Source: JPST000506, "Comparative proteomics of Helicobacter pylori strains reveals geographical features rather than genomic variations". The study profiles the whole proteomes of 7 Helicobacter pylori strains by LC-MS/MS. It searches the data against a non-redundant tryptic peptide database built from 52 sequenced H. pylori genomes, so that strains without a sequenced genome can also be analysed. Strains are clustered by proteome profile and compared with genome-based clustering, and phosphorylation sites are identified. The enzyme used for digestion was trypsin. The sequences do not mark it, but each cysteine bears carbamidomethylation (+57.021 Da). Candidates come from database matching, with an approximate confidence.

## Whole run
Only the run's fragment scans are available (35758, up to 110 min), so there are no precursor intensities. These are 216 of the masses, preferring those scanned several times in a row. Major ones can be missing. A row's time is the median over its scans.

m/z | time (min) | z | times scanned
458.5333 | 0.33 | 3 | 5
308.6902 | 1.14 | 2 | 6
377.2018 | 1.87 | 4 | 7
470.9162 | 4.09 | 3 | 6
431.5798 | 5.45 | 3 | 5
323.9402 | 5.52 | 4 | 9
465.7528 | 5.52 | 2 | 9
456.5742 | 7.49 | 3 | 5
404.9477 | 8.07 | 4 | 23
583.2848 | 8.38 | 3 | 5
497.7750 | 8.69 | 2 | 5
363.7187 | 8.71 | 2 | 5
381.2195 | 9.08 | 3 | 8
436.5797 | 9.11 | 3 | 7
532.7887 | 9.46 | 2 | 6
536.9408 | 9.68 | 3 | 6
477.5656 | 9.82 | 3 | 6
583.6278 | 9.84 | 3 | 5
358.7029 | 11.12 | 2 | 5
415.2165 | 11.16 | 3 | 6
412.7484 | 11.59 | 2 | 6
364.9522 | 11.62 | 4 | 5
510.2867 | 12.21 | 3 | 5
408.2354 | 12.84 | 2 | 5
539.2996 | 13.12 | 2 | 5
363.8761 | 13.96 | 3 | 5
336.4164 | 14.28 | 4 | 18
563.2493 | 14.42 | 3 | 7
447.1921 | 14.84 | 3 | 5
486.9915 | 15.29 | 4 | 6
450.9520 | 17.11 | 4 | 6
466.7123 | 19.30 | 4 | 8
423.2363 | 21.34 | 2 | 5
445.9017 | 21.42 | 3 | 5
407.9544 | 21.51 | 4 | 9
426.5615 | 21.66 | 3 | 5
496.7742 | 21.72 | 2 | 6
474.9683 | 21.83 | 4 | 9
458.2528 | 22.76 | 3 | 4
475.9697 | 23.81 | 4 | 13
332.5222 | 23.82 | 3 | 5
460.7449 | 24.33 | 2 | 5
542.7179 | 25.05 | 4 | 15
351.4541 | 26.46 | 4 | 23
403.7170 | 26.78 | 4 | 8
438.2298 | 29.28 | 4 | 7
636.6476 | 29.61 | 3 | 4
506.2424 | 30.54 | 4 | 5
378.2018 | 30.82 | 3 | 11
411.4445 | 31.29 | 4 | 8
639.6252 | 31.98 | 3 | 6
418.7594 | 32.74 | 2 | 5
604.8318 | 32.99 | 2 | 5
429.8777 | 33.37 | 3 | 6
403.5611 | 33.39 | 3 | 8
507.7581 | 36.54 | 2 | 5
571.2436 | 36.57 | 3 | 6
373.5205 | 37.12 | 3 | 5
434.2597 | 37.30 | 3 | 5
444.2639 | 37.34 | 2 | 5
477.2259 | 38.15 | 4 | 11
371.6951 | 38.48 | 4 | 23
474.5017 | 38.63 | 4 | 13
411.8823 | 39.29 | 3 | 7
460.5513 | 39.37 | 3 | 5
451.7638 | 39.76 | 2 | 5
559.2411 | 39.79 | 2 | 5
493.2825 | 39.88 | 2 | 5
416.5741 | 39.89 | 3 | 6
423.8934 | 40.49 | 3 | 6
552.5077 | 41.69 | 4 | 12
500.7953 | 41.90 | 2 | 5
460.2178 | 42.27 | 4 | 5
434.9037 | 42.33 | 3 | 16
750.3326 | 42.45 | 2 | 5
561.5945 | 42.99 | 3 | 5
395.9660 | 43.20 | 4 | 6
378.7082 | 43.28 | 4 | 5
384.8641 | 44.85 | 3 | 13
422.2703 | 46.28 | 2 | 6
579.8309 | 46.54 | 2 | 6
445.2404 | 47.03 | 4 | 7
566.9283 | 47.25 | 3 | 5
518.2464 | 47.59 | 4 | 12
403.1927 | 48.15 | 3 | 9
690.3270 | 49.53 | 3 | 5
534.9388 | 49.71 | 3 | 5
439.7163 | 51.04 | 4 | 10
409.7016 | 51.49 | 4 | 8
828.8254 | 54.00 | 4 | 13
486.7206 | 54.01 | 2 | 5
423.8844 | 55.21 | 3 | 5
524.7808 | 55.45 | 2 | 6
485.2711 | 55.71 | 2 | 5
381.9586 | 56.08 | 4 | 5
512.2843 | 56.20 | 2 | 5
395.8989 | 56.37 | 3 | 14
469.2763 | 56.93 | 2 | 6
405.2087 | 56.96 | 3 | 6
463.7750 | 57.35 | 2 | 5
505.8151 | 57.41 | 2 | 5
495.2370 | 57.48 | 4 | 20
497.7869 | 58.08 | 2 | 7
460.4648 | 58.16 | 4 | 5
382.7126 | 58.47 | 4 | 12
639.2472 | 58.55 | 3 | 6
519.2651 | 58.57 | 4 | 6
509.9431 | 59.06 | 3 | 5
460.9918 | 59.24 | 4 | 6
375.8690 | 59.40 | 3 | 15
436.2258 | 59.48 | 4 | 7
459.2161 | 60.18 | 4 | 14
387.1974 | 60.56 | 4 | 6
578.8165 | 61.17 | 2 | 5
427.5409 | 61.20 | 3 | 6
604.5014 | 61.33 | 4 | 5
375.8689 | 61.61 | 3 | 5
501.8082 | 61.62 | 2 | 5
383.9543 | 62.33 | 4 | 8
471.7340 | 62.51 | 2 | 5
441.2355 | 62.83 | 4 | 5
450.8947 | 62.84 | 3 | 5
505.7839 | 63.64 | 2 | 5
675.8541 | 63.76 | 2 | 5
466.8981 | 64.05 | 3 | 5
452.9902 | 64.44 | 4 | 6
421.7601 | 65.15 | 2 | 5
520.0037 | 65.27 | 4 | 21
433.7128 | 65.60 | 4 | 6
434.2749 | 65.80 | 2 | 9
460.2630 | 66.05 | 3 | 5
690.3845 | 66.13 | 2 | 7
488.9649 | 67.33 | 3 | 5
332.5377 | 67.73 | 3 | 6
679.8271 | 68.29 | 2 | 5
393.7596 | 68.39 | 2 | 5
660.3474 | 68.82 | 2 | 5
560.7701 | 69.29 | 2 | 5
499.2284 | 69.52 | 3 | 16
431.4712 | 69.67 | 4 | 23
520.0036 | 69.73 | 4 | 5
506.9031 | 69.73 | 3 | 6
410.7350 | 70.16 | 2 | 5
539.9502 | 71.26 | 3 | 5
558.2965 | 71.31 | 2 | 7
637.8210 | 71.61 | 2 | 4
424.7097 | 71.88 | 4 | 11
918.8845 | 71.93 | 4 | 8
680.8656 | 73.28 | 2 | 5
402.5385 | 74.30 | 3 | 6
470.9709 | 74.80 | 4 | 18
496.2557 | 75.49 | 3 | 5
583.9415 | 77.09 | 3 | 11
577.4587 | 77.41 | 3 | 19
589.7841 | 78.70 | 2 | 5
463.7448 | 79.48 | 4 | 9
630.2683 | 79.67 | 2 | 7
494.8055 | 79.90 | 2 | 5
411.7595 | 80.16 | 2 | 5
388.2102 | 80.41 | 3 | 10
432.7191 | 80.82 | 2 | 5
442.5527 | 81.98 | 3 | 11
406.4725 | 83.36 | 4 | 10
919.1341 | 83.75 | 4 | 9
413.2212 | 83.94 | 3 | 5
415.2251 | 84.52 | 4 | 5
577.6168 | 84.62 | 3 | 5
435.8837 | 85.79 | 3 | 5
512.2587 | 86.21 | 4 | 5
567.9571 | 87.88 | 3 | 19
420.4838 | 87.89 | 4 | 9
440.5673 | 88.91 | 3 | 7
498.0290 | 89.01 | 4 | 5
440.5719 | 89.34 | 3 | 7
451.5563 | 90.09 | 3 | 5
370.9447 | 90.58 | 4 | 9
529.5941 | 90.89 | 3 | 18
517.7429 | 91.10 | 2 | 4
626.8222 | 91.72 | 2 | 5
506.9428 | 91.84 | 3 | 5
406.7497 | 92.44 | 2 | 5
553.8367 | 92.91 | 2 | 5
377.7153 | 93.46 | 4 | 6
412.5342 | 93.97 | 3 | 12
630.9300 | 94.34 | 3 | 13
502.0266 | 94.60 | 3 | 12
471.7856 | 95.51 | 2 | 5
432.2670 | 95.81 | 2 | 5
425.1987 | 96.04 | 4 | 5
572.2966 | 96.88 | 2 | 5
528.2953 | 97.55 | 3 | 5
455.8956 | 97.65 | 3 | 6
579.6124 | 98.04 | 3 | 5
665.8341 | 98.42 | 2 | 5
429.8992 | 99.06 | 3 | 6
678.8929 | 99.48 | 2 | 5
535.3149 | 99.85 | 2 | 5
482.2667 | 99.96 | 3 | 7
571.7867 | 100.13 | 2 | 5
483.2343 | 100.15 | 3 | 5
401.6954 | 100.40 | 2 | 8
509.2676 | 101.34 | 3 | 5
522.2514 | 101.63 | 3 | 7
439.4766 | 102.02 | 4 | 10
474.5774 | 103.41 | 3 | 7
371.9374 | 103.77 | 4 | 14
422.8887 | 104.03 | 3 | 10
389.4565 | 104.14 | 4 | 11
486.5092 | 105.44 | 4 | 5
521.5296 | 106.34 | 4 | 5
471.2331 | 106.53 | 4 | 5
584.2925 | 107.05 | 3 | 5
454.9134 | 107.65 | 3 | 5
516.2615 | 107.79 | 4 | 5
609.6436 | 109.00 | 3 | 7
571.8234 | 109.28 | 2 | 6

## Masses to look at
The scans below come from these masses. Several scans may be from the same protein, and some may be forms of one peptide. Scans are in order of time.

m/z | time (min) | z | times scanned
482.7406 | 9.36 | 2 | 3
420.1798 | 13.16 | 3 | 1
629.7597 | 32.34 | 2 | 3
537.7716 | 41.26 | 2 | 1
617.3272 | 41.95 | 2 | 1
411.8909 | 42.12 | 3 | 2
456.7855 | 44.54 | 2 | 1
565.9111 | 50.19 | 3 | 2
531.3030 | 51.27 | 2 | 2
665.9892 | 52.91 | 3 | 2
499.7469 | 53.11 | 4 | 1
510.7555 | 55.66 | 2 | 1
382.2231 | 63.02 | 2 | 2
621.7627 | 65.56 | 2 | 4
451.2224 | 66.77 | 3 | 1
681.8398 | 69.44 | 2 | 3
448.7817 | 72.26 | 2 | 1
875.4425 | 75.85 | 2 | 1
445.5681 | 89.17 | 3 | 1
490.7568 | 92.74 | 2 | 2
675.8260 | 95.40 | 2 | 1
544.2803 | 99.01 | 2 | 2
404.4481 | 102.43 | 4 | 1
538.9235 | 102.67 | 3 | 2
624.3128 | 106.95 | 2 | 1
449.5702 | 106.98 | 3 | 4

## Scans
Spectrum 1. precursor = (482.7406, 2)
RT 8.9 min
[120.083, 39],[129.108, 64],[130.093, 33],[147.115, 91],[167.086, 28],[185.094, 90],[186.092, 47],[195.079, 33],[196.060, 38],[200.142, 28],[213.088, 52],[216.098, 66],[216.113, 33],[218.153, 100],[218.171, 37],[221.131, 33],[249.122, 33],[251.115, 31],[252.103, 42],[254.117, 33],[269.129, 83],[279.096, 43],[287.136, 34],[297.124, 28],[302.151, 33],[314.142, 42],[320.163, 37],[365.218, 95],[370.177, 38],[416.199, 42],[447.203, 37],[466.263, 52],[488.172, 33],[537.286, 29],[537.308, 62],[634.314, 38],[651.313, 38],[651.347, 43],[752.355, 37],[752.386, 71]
Ranked matches:
1. DPTNATFAK | 99%
From: a variant or close relative of Aconitate hydratase B (acnB, P56418)
Annotation: 218.15 (y2), 365.22 (y3), 147.12 (y1), 185.09 (a2), 752.39 (y7), 216.10 (int TN), 537.31 (y5), 213.09 (b2), 466.26 (y4), 651.35 (y6), 120.08 (imm(F)), 634.31 (y6-NH3), 320.16 (int ATF), 287.14 (int TNA), 221.13 (int TF-CO), 195.08 (b2-H2O), 249.12 (int TF), 302.15 (int ATF-H2O)

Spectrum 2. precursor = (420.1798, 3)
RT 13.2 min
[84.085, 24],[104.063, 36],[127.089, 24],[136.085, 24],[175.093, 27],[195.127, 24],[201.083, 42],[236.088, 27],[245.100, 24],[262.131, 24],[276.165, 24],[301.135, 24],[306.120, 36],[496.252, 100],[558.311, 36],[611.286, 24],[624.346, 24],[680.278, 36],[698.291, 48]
Ranked matches:
1. AMNPM[Oxidation]SDGYTR | 60%
2. AM[Oxidation]NPMSDGYTR | 25%
These differ only in where the modification sits.
From: Large ribosomal subunit assembly factor BipA (bipA, O25225)
Annotation, assuming the first: 496.25 (y4), 175.09 (a2), 611.29 (y5), 276.17 (y2)

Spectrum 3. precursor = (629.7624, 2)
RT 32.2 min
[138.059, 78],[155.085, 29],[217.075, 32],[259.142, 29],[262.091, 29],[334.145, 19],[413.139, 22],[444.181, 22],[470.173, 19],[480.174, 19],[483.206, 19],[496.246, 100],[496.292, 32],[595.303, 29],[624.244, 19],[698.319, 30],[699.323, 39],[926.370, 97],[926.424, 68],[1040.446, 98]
Ranked matches:
1. AM[Oxidation]NPMSDGYTR | 80%
2. AMNPM[Oxidation]SDGYTR | 10%
These differ only in where the modification sits.
From: Large ribosomal subunit assembly factor BipA (bipA, O25225)
Annotation, assuming the first: 496.25 (y4), 1040.45 (y9), 698.32 (y6), 259.14 (y2-NH3)

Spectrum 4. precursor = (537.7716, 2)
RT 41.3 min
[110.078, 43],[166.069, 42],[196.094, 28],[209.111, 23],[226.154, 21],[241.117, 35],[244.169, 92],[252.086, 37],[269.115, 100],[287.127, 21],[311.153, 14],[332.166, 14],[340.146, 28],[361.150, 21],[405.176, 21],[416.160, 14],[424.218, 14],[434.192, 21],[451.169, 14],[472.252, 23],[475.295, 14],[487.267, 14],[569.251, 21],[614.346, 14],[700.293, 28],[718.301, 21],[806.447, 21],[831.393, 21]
Ranked matches:
1. MHAQSYLPK | 99%
From: Zinc protease PqqE (pqqE, O25656)
Annotation: 269.12 (b5-H2O(2+)), 244.17 (y2), 241.12 (a2), 340.15 (b3), 700.29 (b6-H2O), 472.25 (y8(2+)), 806.45 (y7), 718.30 (b6), 831.39 (b7), 451.17 (b4-NH3)

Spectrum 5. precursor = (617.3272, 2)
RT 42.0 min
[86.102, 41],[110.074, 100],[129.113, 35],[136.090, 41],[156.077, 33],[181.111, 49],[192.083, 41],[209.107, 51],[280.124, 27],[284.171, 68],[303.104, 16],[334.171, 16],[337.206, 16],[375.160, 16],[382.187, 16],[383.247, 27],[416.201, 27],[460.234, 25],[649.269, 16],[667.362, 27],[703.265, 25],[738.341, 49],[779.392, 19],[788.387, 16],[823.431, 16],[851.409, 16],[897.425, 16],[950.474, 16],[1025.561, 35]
Ranked matches:
1. AHGGIMGNIVHK | 90%
From: Carboxylate transporter (AM496_07140, A0ABD4B3U8)
Annotation: 110.07 (imm(H)), 284.17 (y2), 209.11 (b2), 181.11 (a2), 738.34 (b8), 1025.56 (y10), 416.20 (int IMGN), 383.25 (y3), 823.43 (a9), 851.41 (b9), 950.47 (b10)

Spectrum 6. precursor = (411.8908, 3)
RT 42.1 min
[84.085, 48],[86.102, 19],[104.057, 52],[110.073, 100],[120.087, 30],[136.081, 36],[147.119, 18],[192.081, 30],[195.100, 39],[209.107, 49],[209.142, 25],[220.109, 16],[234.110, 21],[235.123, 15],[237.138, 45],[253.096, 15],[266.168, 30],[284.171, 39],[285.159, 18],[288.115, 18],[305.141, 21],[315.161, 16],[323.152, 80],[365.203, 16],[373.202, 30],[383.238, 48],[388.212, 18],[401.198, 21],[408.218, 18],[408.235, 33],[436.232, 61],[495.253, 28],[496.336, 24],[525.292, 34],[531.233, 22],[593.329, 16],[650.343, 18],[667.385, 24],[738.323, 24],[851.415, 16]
Same neutral mass as scan 5, at another charge and at about the same time. Shared peaks include that scan's b2, b9, y2 and y3.
Ranked matches:
1. AHGGIMGNIVHK | 99%
From: Carboxylate transporter (AM496_07140, A0ABD4B3U8)
Annotation: 110.07 (imm(H)), 323.15 (b4), 436.23 (b5), 209.11 (b2), 383.24 (y3), 284.17 (y2), 408.24 (a5), 667.39 (y6), 738.32 (b8), 305.14 (b4-H2O), 851.42 (b9)

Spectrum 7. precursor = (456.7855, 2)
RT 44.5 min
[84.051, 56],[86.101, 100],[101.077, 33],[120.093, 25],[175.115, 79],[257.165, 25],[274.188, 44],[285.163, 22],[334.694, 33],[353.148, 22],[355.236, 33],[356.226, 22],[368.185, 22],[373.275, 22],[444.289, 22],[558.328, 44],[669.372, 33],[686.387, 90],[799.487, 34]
Ranked matches:
1. LLQNAVVR | 99%
From: Lipopolysaccharide transport periplasmic protein LptA (lptA, A0ABD6HIC8)
Annotation: 686.39 (y6), 274.19 (y2), 558.33 (y5), 799.49 (y7), 355.24 (b3), 669.37 (y6-NH3), 257.17 (y2-NH3), 356.23 (y3-NH3), 444.29 (y4)

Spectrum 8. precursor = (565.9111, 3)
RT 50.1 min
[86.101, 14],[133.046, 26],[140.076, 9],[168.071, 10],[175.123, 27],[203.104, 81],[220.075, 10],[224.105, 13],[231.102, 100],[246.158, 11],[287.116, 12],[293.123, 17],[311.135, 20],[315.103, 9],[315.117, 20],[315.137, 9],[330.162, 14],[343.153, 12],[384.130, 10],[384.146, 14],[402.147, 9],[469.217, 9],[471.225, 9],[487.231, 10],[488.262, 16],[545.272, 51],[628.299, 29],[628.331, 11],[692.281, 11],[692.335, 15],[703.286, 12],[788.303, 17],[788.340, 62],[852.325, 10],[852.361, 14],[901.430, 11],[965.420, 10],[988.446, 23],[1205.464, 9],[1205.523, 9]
Ranked matches:
1. TEVPGCSLCM[Oxidation]GNQAR | 99%
From: Aconitate hydratase B (acnB, P56418)
Annotation: 231.10 (b2), 203.10 (a2), 545.27 (y5), 175.12 (y1), 315.12 (int PGC), 488.26 (y4), 852.36 (y7), 330.16 (b3), 246.16 (y2), 965.42 (y8), 471.23 (y4-NH3), 402.15 (int PGCS), 1205.52 (y11-CH4SO)

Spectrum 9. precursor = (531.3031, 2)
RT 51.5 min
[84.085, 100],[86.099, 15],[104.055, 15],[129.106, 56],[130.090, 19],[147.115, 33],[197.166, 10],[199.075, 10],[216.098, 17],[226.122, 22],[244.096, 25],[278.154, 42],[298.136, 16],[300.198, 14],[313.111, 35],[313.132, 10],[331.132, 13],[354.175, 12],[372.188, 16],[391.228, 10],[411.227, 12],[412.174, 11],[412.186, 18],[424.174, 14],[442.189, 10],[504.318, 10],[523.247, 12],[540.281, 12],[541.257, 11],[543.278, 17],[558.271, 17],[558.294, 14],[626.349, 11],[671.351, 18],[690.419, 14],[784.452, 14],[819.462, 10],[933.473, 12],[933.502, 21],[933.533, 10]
Ranked matches:
1. KNESVLLMK | 99%
From: Large ribosomal subunit assembly factor BipA (bipA, O25225)
Annotation: 278.15 (y2), 147.12 (y1), 226.12 (b2-NH3), 933.50 (y8), 372.19 (b3), 86.10 (imm(L/I)), 104.06 (imm(M)), 784.45 (b7), 558.29 (b5), 690.42 (y6), 354.18 (b3-H2O), 540.28 (b5-H2O), 541.26 (b5-NH3), 442.19 (b4-NH3), 504.32 (y4), 819.46 (y7)

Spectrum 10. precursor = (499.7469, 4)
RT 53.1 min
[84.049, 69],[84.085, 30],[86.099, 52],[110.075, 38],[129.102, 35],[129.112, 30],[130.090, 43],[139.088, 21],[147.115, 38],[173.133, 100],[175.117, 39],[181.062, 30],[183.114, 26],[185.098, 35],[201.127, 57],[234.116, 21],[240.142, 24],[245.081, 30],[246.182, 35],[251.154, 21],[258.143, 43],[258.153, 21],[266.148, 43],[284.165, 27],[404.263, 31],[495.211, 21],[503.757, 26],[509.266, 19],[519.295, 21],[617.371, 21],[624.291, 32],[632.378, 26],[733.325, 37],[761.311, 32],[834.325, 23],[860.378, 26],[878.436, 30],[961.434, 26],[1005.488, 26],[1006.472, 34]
Ranked matches:
1. VTTVGSQDTTGAMTRDEVK | 90%
From: Aconitate hydratase B (acnB, P56418)
Annotation: 173.13 (a2), 201.13 (b2), 130.09 (y1-NH3), 147.12 (y1), 246.18 (y2), 878.44 (y7), 284.17 (b3-H2O), 183.11 (b2-H2O), 503.76 (y9(2+))

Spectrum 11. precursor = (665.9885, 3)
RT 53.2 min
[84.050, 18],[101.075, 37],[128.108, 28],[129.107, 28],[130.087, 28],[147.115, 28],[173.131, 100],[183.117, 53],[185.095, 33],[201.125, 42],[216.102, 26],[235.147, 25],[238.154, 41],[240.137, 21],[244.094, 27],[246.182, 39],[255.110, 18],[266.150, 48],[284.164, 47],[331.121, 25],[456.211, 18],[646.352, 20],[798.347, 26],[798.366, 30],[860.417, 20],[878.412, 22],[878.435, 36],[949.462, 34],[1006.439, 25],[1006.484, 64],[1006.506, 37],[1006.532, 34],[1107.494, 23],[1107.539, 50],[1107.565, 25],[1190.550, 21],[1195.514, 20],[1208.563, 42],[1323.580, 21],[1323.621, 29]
The same neutral mass as scan 10, in a different charge state and at about the same time. Recurring here: that scan's b2, y1, y2 and y7.
Ranked matches:
1. VTTVGSQDTTGAMTRDEVK | 99%
From: Aconitate hydratase B (acnB, P56418)
Annotation: 173.13 (a2), 1107.54 (y10), 284.16 (b3-H2O), 201.13 (b2), 246.18 (y2), 1006.51 (y9), 878.44 (y7), 949.46 (y8), 798.37 (y15(2+)), 1323.62 (y12), 130.09 (y1-NH3), 147.12 (y1), 244.09 (int QD), 860.42 (y7-H2O), 646.35 (y5)

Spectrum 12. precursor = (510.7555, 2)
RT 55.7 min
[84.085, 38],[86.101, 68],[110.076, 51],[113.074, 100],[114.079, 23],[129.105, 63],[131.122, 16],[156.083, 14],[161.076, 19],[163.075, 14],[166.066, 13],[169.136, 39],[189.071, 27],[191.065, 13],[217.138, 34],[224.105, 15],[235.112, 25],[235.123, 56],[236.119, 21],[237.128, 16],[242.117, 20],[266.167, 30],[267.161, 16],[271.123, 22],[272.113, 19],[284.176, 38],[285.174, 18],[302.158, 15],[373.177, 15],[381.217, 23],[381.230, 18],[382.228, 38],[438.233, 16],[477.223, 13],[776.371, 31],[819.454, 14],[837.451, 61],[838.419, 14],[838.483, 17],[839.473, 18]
Ranked matches:
1. IMGLESQDK | 45%
2. something else | 55%
From: Aconitate hydratase B (acnB, P56418), if the peptide is right
Annotation: 217.14 (a2), 776.37 (y7), 373.18 (y3-NH3), 302.16 (b3), 477.22 (y4)

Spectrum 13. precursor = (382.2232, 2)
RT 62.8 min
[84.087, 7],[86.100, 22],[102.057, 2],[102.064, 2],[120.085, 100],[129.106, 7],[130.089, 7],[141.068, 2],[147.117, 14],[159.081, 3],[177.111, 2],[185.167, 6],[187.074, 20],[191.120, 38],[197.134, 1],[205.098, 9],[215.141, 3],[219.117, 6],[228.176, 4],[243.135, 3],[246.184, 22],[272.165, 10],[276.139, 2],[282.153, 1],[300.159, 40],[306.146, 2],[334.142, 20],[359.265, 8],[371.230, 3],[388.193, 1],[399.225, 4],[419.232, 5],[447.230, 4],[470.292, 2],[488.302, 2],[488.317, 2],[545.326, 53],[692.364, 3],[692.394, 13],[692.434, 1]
Ranked matches:
1. AFGEIVK | 99%
From: Aconitate hydratase B (acnB, P56418)
Annotation: 545.33 (y5), 191.12 (a2), 246.18 (y2), 334.14 (int FGE), 692.39 (y6), 359.27 (y3), 219.12 (b2), 399.23 (int GEIV), 488.30 (y4), 276.14 (b3), 470.29 (y4-H2O)

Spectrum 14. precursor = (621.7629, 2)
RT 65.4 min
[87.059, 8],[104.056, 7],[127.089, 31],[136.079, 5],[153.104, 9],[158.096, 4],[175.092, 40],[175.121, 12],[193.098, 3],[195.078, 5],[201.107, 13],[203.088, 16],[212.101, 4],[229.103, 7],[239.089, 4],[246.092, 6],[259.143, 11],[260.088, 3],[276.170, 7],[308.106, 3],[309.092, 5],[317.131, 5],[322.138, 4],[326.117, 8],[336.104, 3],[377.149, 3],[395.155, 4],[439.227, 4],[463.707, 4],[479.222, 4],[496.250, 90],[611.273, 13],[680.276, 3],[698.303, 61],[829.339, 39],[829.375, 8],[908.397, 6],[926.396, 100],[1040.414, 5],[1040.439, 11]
Ranked matches:
1. AMNPMSDGYTR | 99%
From: Large ribosomal subunit assembly factor BipA (bipA, O25225)
Annotation: 926.40 (y8), 496.25 (y4), 698.30 (y6), 175.09 (a2), 829.34 (y7), 203.09 (b2), 611.27 (y5), 175.12 (y1), 1040.44 (y9), 259.14 (y2-NH3), 276.17 (y2), 246.09 (int MN), 908.40 (y8-H2O), 317.13 (b3), 439.23 (y3), 479.22 (y4-NH3), 463.71 (y8(2+)), 322.14 (int GYT), 212.10 (int NP), 260.09 (int SDG)

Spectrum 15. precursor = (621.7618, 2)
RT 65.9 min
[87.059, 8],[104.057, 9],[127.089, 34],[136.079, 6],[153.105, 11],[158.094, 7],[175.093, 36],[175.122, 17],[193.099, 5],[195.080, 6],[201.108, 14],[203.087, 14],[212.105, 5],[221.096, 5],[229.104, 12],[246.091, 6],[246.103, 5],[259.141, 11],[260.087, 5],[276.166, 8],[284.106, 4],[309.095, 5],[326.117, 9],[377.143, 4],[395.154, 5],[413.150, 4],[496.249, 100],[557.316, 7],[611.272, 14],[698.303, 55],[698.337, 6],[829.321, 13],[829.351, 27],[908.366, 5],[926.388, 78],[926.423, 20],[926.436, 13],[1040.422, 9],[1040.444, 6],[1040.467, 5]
The same precursor as scan 14. The peaks in common include that scan's b2, y2, y4, y5, y6, y7, y8 and y9.
Ranked matches:
1. AMNPMSDGYTR | 99%
From: Large ribosomal subunit assembly factor BipA (bipA, O25225)
Annotation: 496.25 (y4), 926.39 (y8), 698.30 (y6), 175.09 (a2), 829.35 (y7), 203.09 (b2), 611.27 (y5), 259.14 (y2-NH3), 276.17 (y2), 158.09 (y1-NH3), 246.09 (int MN), 136.08 (imm(Y)), 1040.44 (y9), 260.09 (int SDG)

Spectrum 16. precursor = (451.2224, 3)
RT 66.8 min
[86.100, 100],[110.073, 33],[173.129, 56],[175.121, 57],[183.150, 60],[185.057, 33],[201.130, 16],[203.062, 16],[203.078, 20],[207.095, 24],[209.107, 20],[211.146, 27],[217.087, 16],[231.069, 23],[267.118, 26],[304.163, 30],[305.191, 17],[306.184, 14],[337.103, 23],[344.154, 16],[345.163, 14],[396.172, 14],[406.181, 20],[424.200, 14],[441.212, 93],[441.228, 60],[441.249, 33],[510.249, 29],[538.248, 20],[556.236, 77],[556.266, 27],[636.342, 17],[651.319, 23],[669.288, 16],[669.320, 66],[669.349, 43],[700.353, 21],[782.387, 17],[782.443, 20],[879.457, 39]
Ranked matches: no confident match

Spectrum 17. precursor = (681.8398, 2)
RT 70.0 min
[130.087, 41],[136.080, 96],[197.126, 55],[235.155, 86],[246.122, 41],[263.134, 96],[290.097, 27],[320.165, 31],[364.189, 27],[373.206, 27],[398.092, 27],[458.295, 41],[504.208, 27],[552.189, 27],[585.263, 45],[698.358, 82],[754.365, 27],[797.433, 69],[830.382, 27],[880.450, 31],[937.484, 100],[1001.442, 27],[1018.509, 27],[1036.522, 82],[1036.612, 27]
Ranked matches:
1. VYVGM[Oxidation]VIGEHSR | 90%
From: Large ribosomal subunit assembly factor BipA (bipA, O25225)
Annotation: 937.48 (y9-CH4SO), 698.36 (y6), 797.43 (y7), 585.26 (y5)

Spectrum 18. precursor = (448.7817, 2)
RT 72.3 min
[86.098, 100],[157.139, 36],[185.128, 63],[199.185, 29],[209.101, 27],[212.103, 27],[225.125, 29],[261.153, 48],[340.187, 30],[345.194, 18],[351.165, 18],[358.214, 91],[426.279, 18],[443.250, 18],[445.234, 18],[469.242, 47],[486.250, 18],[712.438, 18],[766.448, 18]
Ranked matches:
1. LALIQPNK | 90%
From: DNA 3'-5' helicase (F7218_06520, A0A7K1P1N3)
Annotation: 86.10 (imm(L/I)), 358.21 (y3), 185.13 (b2), 261.15 (y2), 469.24 (y4-NH3), 212.10 (int PN), 712.44 (y6), 766.45 (y7-NH3)

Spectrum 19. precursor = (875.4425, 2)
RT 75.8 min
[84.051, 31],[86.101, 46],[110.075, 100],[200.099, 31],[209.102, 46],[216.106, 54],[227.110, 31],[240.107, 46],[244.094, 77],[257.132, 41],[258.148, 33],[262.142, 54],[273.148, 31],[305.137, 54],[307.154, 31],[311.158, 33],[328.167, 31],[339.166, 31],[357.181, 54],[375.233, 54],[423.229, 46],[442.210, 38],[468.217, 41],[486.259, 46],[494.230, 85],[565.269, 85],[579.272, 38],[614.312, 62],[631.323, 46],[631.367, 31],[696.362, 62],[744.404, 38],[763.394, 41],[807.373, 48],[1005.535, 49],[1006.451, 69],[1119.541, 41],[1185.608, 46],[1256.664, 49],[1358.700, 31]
Ranked matches:
1. NEIHANQQAIQQLDK | 99%
From: Tetratricopeptide repeat protein (B0X64_03380, A0A2A6UWK5)
Annotation: 565.27 (b5), 494.23 (b4), 244.09 (b2), 1006.45 (b9), 614.31 (y5-NH3), 357.18 (b3), 262.14 (y2), 1256.66 (y11), 807.37 (b7), 209.10 (int HA), 486.26 (y4-NH3), 1185.61 (y10), 468.22 (b8(2+)), 1119.54 (b10), 339.17 (b3-H2O)

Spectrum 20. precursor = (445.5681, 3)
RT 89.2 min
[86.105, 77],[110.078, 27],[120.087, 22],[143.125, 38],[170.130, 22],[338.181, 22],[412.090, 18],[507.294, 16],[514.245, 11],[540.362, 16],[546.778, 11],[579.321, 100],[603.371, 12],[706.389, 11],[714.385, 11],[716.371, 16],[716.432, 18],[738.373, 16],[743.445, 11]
Ranked matches:
1. IEAGTFHAVAYR | 90%
From: DNA 3'-5' helicase (F7218_06520, A0A7K1P1N3)
Annotation: 579.32 (y5), 338.18 (y2), 716.37 (y6), 546.78 (y10(2+))

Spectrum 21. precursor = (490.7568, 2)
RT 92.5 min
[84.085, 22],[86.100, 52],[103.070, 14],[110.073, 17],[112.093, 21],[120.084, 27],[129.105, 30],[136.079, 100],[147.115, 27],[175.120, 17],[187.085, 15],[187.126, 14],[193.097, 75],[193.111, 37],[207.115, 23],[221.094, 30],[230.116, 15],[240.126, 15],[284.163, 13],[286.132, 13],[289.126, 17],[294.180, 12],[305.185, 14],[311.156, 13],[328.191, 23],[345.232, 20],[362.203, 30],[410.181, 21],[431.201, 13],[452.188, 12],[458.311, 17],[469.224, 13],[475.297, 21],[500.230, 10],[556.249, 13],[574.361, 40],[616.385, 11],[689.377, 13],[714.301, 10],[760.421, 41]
Ranked matches:
1. GYADVLGSAK | 99%
From: Lipopolysaccharide transport periplasmic protein LptA (lptA, A0ABD6HIC8)
Annotation: 136.08 (imm(Y)), 193.10 (a2), 86.10 (imm(L/I)), 760.42 (y8), 574.36 (y6), 362.20 (y4), 221.09 (b2), 147.12 (y1), 328.19 (int DVL), 475.30 (y5), 305.19 (y3), 689.38 (y7)

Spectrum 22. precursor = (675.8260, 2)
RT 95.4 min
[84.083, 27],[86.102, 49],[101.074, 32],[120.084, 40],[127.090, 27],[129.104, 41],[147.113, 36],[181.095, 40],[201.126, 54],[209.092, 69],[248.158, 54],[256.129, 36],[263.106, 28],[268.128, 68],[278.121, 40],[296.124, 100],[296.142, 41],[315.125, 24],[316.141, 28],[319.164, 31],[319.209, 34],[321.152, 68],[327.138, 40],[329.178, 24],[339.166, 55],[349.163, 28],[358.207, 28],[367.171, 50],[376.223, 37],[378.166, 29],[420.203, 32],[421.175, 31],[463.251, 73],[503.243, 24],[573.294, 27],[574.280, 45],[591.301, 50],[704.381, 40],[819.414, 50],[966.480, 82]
Ranked matches:
1. EPSAFDLQSGATK | 99%
From: Tetratricopeptide repeat protein (B0X64_03380, A0A2A6UWK5)
Annotation: 296.12 (b3-H2O), 966.48 (y9), 463.25 (y5), 209.09 (b2-H2O), 248.16 (y2), 819.41 (y8), 591.30 (y6), 574.28 (y6-NH3), 120.08 (imm(F)), 704.38 (y7), 376.22 (y4), 147.11 (y1), 256.13 (int PSA), 358.21 (y4-H2O), 573.29 (y6-H2O), 329.18 (int LQS)

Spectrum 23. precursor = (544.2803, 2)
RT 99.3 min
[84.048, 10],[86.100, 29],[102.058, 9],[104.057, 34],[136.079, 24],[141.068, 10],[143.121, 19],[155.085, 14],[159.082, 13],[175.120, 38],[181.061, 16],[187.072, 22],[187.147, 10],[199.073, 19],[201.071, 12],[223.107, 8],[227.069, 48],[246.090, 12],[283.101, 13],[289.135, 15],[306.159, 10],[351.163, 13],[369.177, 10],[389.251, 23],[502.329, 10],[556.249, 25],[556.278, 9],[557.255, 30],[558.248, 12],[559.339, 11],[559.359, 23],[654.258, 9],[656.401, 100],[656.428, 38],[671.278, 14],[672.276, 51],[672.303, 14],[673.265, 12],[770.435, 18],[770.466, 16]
Ranked matches:
1. GEMNPGITLR | 99%
From: Aconitate hydratase B (acnB, P56418)
Annotation: 175.12 (y1), 389.25 (y3), 559.36 (y5), 187.07 (b2)

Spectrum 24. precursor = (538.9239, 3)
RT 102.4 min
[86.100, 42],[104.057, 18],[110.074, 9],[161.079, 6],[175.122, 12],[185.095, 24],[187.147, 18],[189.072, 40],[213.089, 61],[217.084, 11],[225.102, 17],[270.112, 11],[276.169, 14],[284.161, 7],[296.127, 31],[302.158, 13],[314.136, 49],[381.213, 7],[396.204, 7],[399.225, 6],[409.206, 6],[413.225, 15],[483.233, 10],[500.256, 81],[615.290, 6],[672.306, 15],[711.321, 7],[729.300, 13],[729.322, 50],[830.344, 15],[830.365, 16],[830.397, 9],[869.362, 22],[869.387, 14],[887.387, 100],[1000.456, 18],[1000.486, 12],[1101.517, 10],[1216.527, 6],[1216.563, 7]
Ranked matches:
1. MGLPDTLGTGGDSHTR | 99%
From: Aconitate hydratase B (acnB, P56418)
Annotation: 887.39 (y9), 500.26 (y4), 213.09 (int PD), 729.32 (y7), 314.14 (int PDT), 189.07 (b2), 296.13 (int PDT-H2O), 185.10 (int PD-CO), 830.37 (y8), 672.31 (y6), 413.23 (y3), 276.17 (y2), 869.39 (y9-H2O), 302.16 (b3), 175.12 (y1), 1000.49 (b11), 217.08 (int DT), 1101.52 (y11), 483.23 (y4-NH3), 110.07 (imm(H)), 711.32 (y7-H2O), 396.20 (y3-NH3), 1216.56 (y12), 615.29 (b6)

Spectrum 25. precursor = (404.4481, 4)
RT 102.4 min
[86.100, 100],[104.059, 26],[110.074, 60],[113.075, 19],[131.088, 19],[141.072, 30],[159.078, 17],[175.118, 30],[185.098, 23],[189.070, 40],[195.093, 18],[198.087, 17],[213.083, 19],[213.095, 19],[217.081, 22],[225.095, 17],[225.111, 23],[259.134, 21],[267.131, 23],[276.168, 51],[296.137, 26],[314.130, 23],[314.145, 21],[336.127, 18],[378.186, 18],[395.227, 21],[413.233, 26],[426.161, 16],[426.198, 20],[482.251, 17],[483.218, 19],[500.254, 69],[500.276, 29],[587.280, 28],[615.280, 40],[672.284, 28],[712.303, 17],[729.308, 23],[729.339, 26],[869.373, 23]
The same neutral mass as scan 24, at another charge and at about the same time. The peaks in common include that scan's b2, b6, y1, y2, y3, y4 and y7.
Ranked matches:
1. MGLPDTLGTGGDSHTR | 90%
From: Aconitate hydratase B (acnB, P56418)
Annotation: 500.25 (y4), 110.07 (imm(H)), 276.17 (y2), 189.07 (b2), 615.28 (b6), 175.12 (y1), 413.23 (y3), 729.34 (y7), 869.37 (y9-H2O), 482.25 (y4-H2O), 712.30 (y7-NH3)

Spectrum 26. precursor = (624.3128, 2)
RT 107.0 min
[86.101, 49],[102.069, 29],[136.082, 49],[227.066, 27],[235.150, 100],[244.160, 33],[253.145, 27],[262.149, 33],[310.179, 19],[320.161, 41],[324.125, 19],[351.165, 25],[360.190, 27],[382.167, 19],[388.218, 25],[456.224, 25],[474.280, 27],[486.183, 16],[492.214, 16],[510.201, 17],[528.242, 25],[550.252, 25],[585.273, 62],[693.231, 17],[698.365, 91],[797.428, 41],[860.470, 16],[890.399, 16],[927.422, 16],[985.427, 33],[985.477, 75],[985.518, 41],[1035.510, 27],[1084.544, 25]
Against scan 17, this peptide measures about 115.05 Da lighter. Shared peaks include that scan's y5, y6 and y7.
Ranked matches:
1. YVGMVIGEHSR | 99%
From: Large ribosomal subunit assembly factor BipA (bipA, O25225)
Annotation: 698.37 (y6), 985.48 (y9), 585.27 (y5), 797.43 (y7), 320.16 (b3), 262.15 (y2), 456.22 (y8-NH3(2+)), 1084.54 (y10)

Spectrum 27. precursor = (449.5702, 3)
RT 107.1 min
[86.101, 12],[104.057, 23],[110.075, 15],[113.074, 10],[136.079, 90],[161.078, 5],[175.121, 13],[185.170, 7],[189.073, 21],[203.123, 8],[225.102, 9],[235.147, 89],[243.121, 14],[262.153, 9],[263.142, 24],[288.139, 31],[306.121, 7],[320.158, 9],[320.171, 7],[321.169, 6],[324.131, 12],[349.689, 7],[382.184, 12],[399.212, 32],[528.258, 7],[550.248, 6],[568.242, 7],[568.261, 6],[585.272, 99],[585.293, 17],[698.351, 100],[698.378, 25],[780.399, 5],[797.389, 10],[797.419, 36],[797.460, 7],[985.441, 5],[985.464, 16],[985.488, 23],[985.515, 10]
Against scan 17, this peptide measures about 15.98 Da lighter. The peaks in common include that scan's y5, y6 and y7.
Ranked matches:
1. VYVGMVIGEHSR | 99%
From: Large ribosomal subunit assembly factor BipA (bipA, O25225)
Annotation: 698.35 (y6), 585.27 (y5), 136.08 (imm(Y)), 235.15 (a2), 797.42 (y7), 399.21 (y3), 288.14 (int VGM), 263.14 (b2), 985.49 (y9), 110.08 (imm(H)), 175.12 (y1), 382.18 (y3-NH3), 324.13 (int GEH), 262.15 (y2), 225.10 (int HS), 568.24 (y5-NH3), 528.26 (y4), 349.69 (y6(2+)), 306.12 (int GEH-H2O), 780.40 (y7-NH3)

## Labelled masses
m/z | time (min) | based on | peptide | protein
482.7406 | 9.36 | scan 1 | DPTNATFAK | a variant or close relative of acnB
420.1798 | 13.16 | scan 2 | AMNPM[Oxidation]SDGYTR (site uncertain) | bipA
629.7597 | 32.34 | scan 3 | AM[Oxidation]NPMSDGYTR (site uncertain) | bipA
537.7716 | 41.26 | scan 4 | MHAQSYLPK | pqqE
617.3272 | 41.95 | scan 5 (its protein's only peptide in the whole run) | AHGGIMGNIVHK | Carboxylate transporter (A0ABD4B3U8) (rests on one peptide)
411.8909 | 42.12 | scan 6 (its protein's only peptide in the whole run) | AHGGIMGNIVHK | Carboxylate transporter (A0ABD4B3U8) (rests on one peptide)
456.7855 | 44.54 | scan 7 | LLQNAVVR | lptA
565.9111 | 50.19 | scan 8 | TEVPGCSLCM[Oxidation]GNQAR | acnB
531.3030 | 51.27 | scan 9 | KNESVLLMK | bipA
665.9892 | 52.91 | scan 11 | VTTVGSQDTTGAMTRDEVK | acnB
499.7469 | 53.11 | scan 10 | VTTVGSQDTTGAMTRDEVK | acnB
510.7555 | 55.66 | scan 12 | IMGLESQDK (only a guess) | acnB, if the peptide is right
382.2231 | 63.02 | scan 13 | AFGEIVK | acnB
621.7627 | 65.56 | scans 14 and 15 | AMNPMSDGYTR | bipA
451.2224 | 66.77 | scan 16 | unknown | -
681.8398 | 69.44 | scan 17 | VYVGM[Oxidation]VIGEHSR | bipA
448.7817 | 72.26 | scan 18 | LALIQPNK | DNA 3'-5' helicase (A0A7K1P1N3)
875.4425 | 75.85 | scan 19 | NEIHANQQAIQQLDK | Tetratricopeptide repeat protein (A0A2A6UWK5)
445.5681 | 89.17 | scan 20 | IEAGTFHAVAYR | DNA 3'-5' helicase (A0A7K1P1N3)
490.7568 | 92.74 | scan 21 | GYADVLGSAK | lptA
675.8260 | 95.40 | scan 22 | EPSAFDLQSGATK | Tetratricopeptide repeat protein (A0A2A6UWK5)
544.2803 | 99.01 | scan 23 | GEMNPGITLR | acnB
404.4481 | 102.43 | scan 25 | MGLPDTLGTGGDSHTR | acnB
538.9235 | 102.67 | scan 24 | MGLPDTLGTGGDSHTR | acnB
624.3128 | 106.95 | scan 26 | YVGMVIGEHSR | bipA
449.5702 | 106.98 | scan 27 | VYVGMVIGEHSR | bipA

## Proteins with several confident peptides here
- Scans 1, 8, 10, 11, 13, 23, 24 and 25: 6 peptides of Aconitate hydratase B (acnB, P56418) or of its close relatives. Scan 12 may belong here too.
- Scans 2, 3, 9, 14, 15, 17, 26 and 27: 4 peptides of Large ribosomal subunit assembly factor BipA (bipA, O25225). These scans cover residues 232-240, 426-436 and 515-526 of its 599 residues.
- Scans 7 and 21: 2 peptides of Lipopolysaccharide transport periplasmic protein LptA (lptA, A0ABD6HIC8). These scans cover residues 119-126 and 146-155 of its 185 residues.
- Scans 18 and 20: 2 peptides of DNA 3'-5' helicase (F7218_06520, A0A7K1P1N3). These scans cover residues 80-91 and 426-433 of its 676 residues.
- Scans 19 and 22: 2 peptides of Tetratricopeptide repeat protein (B0X64_03380, A0A2A6UWK5). These scans cover residues 18-30 and 115-129 of its 331 residues.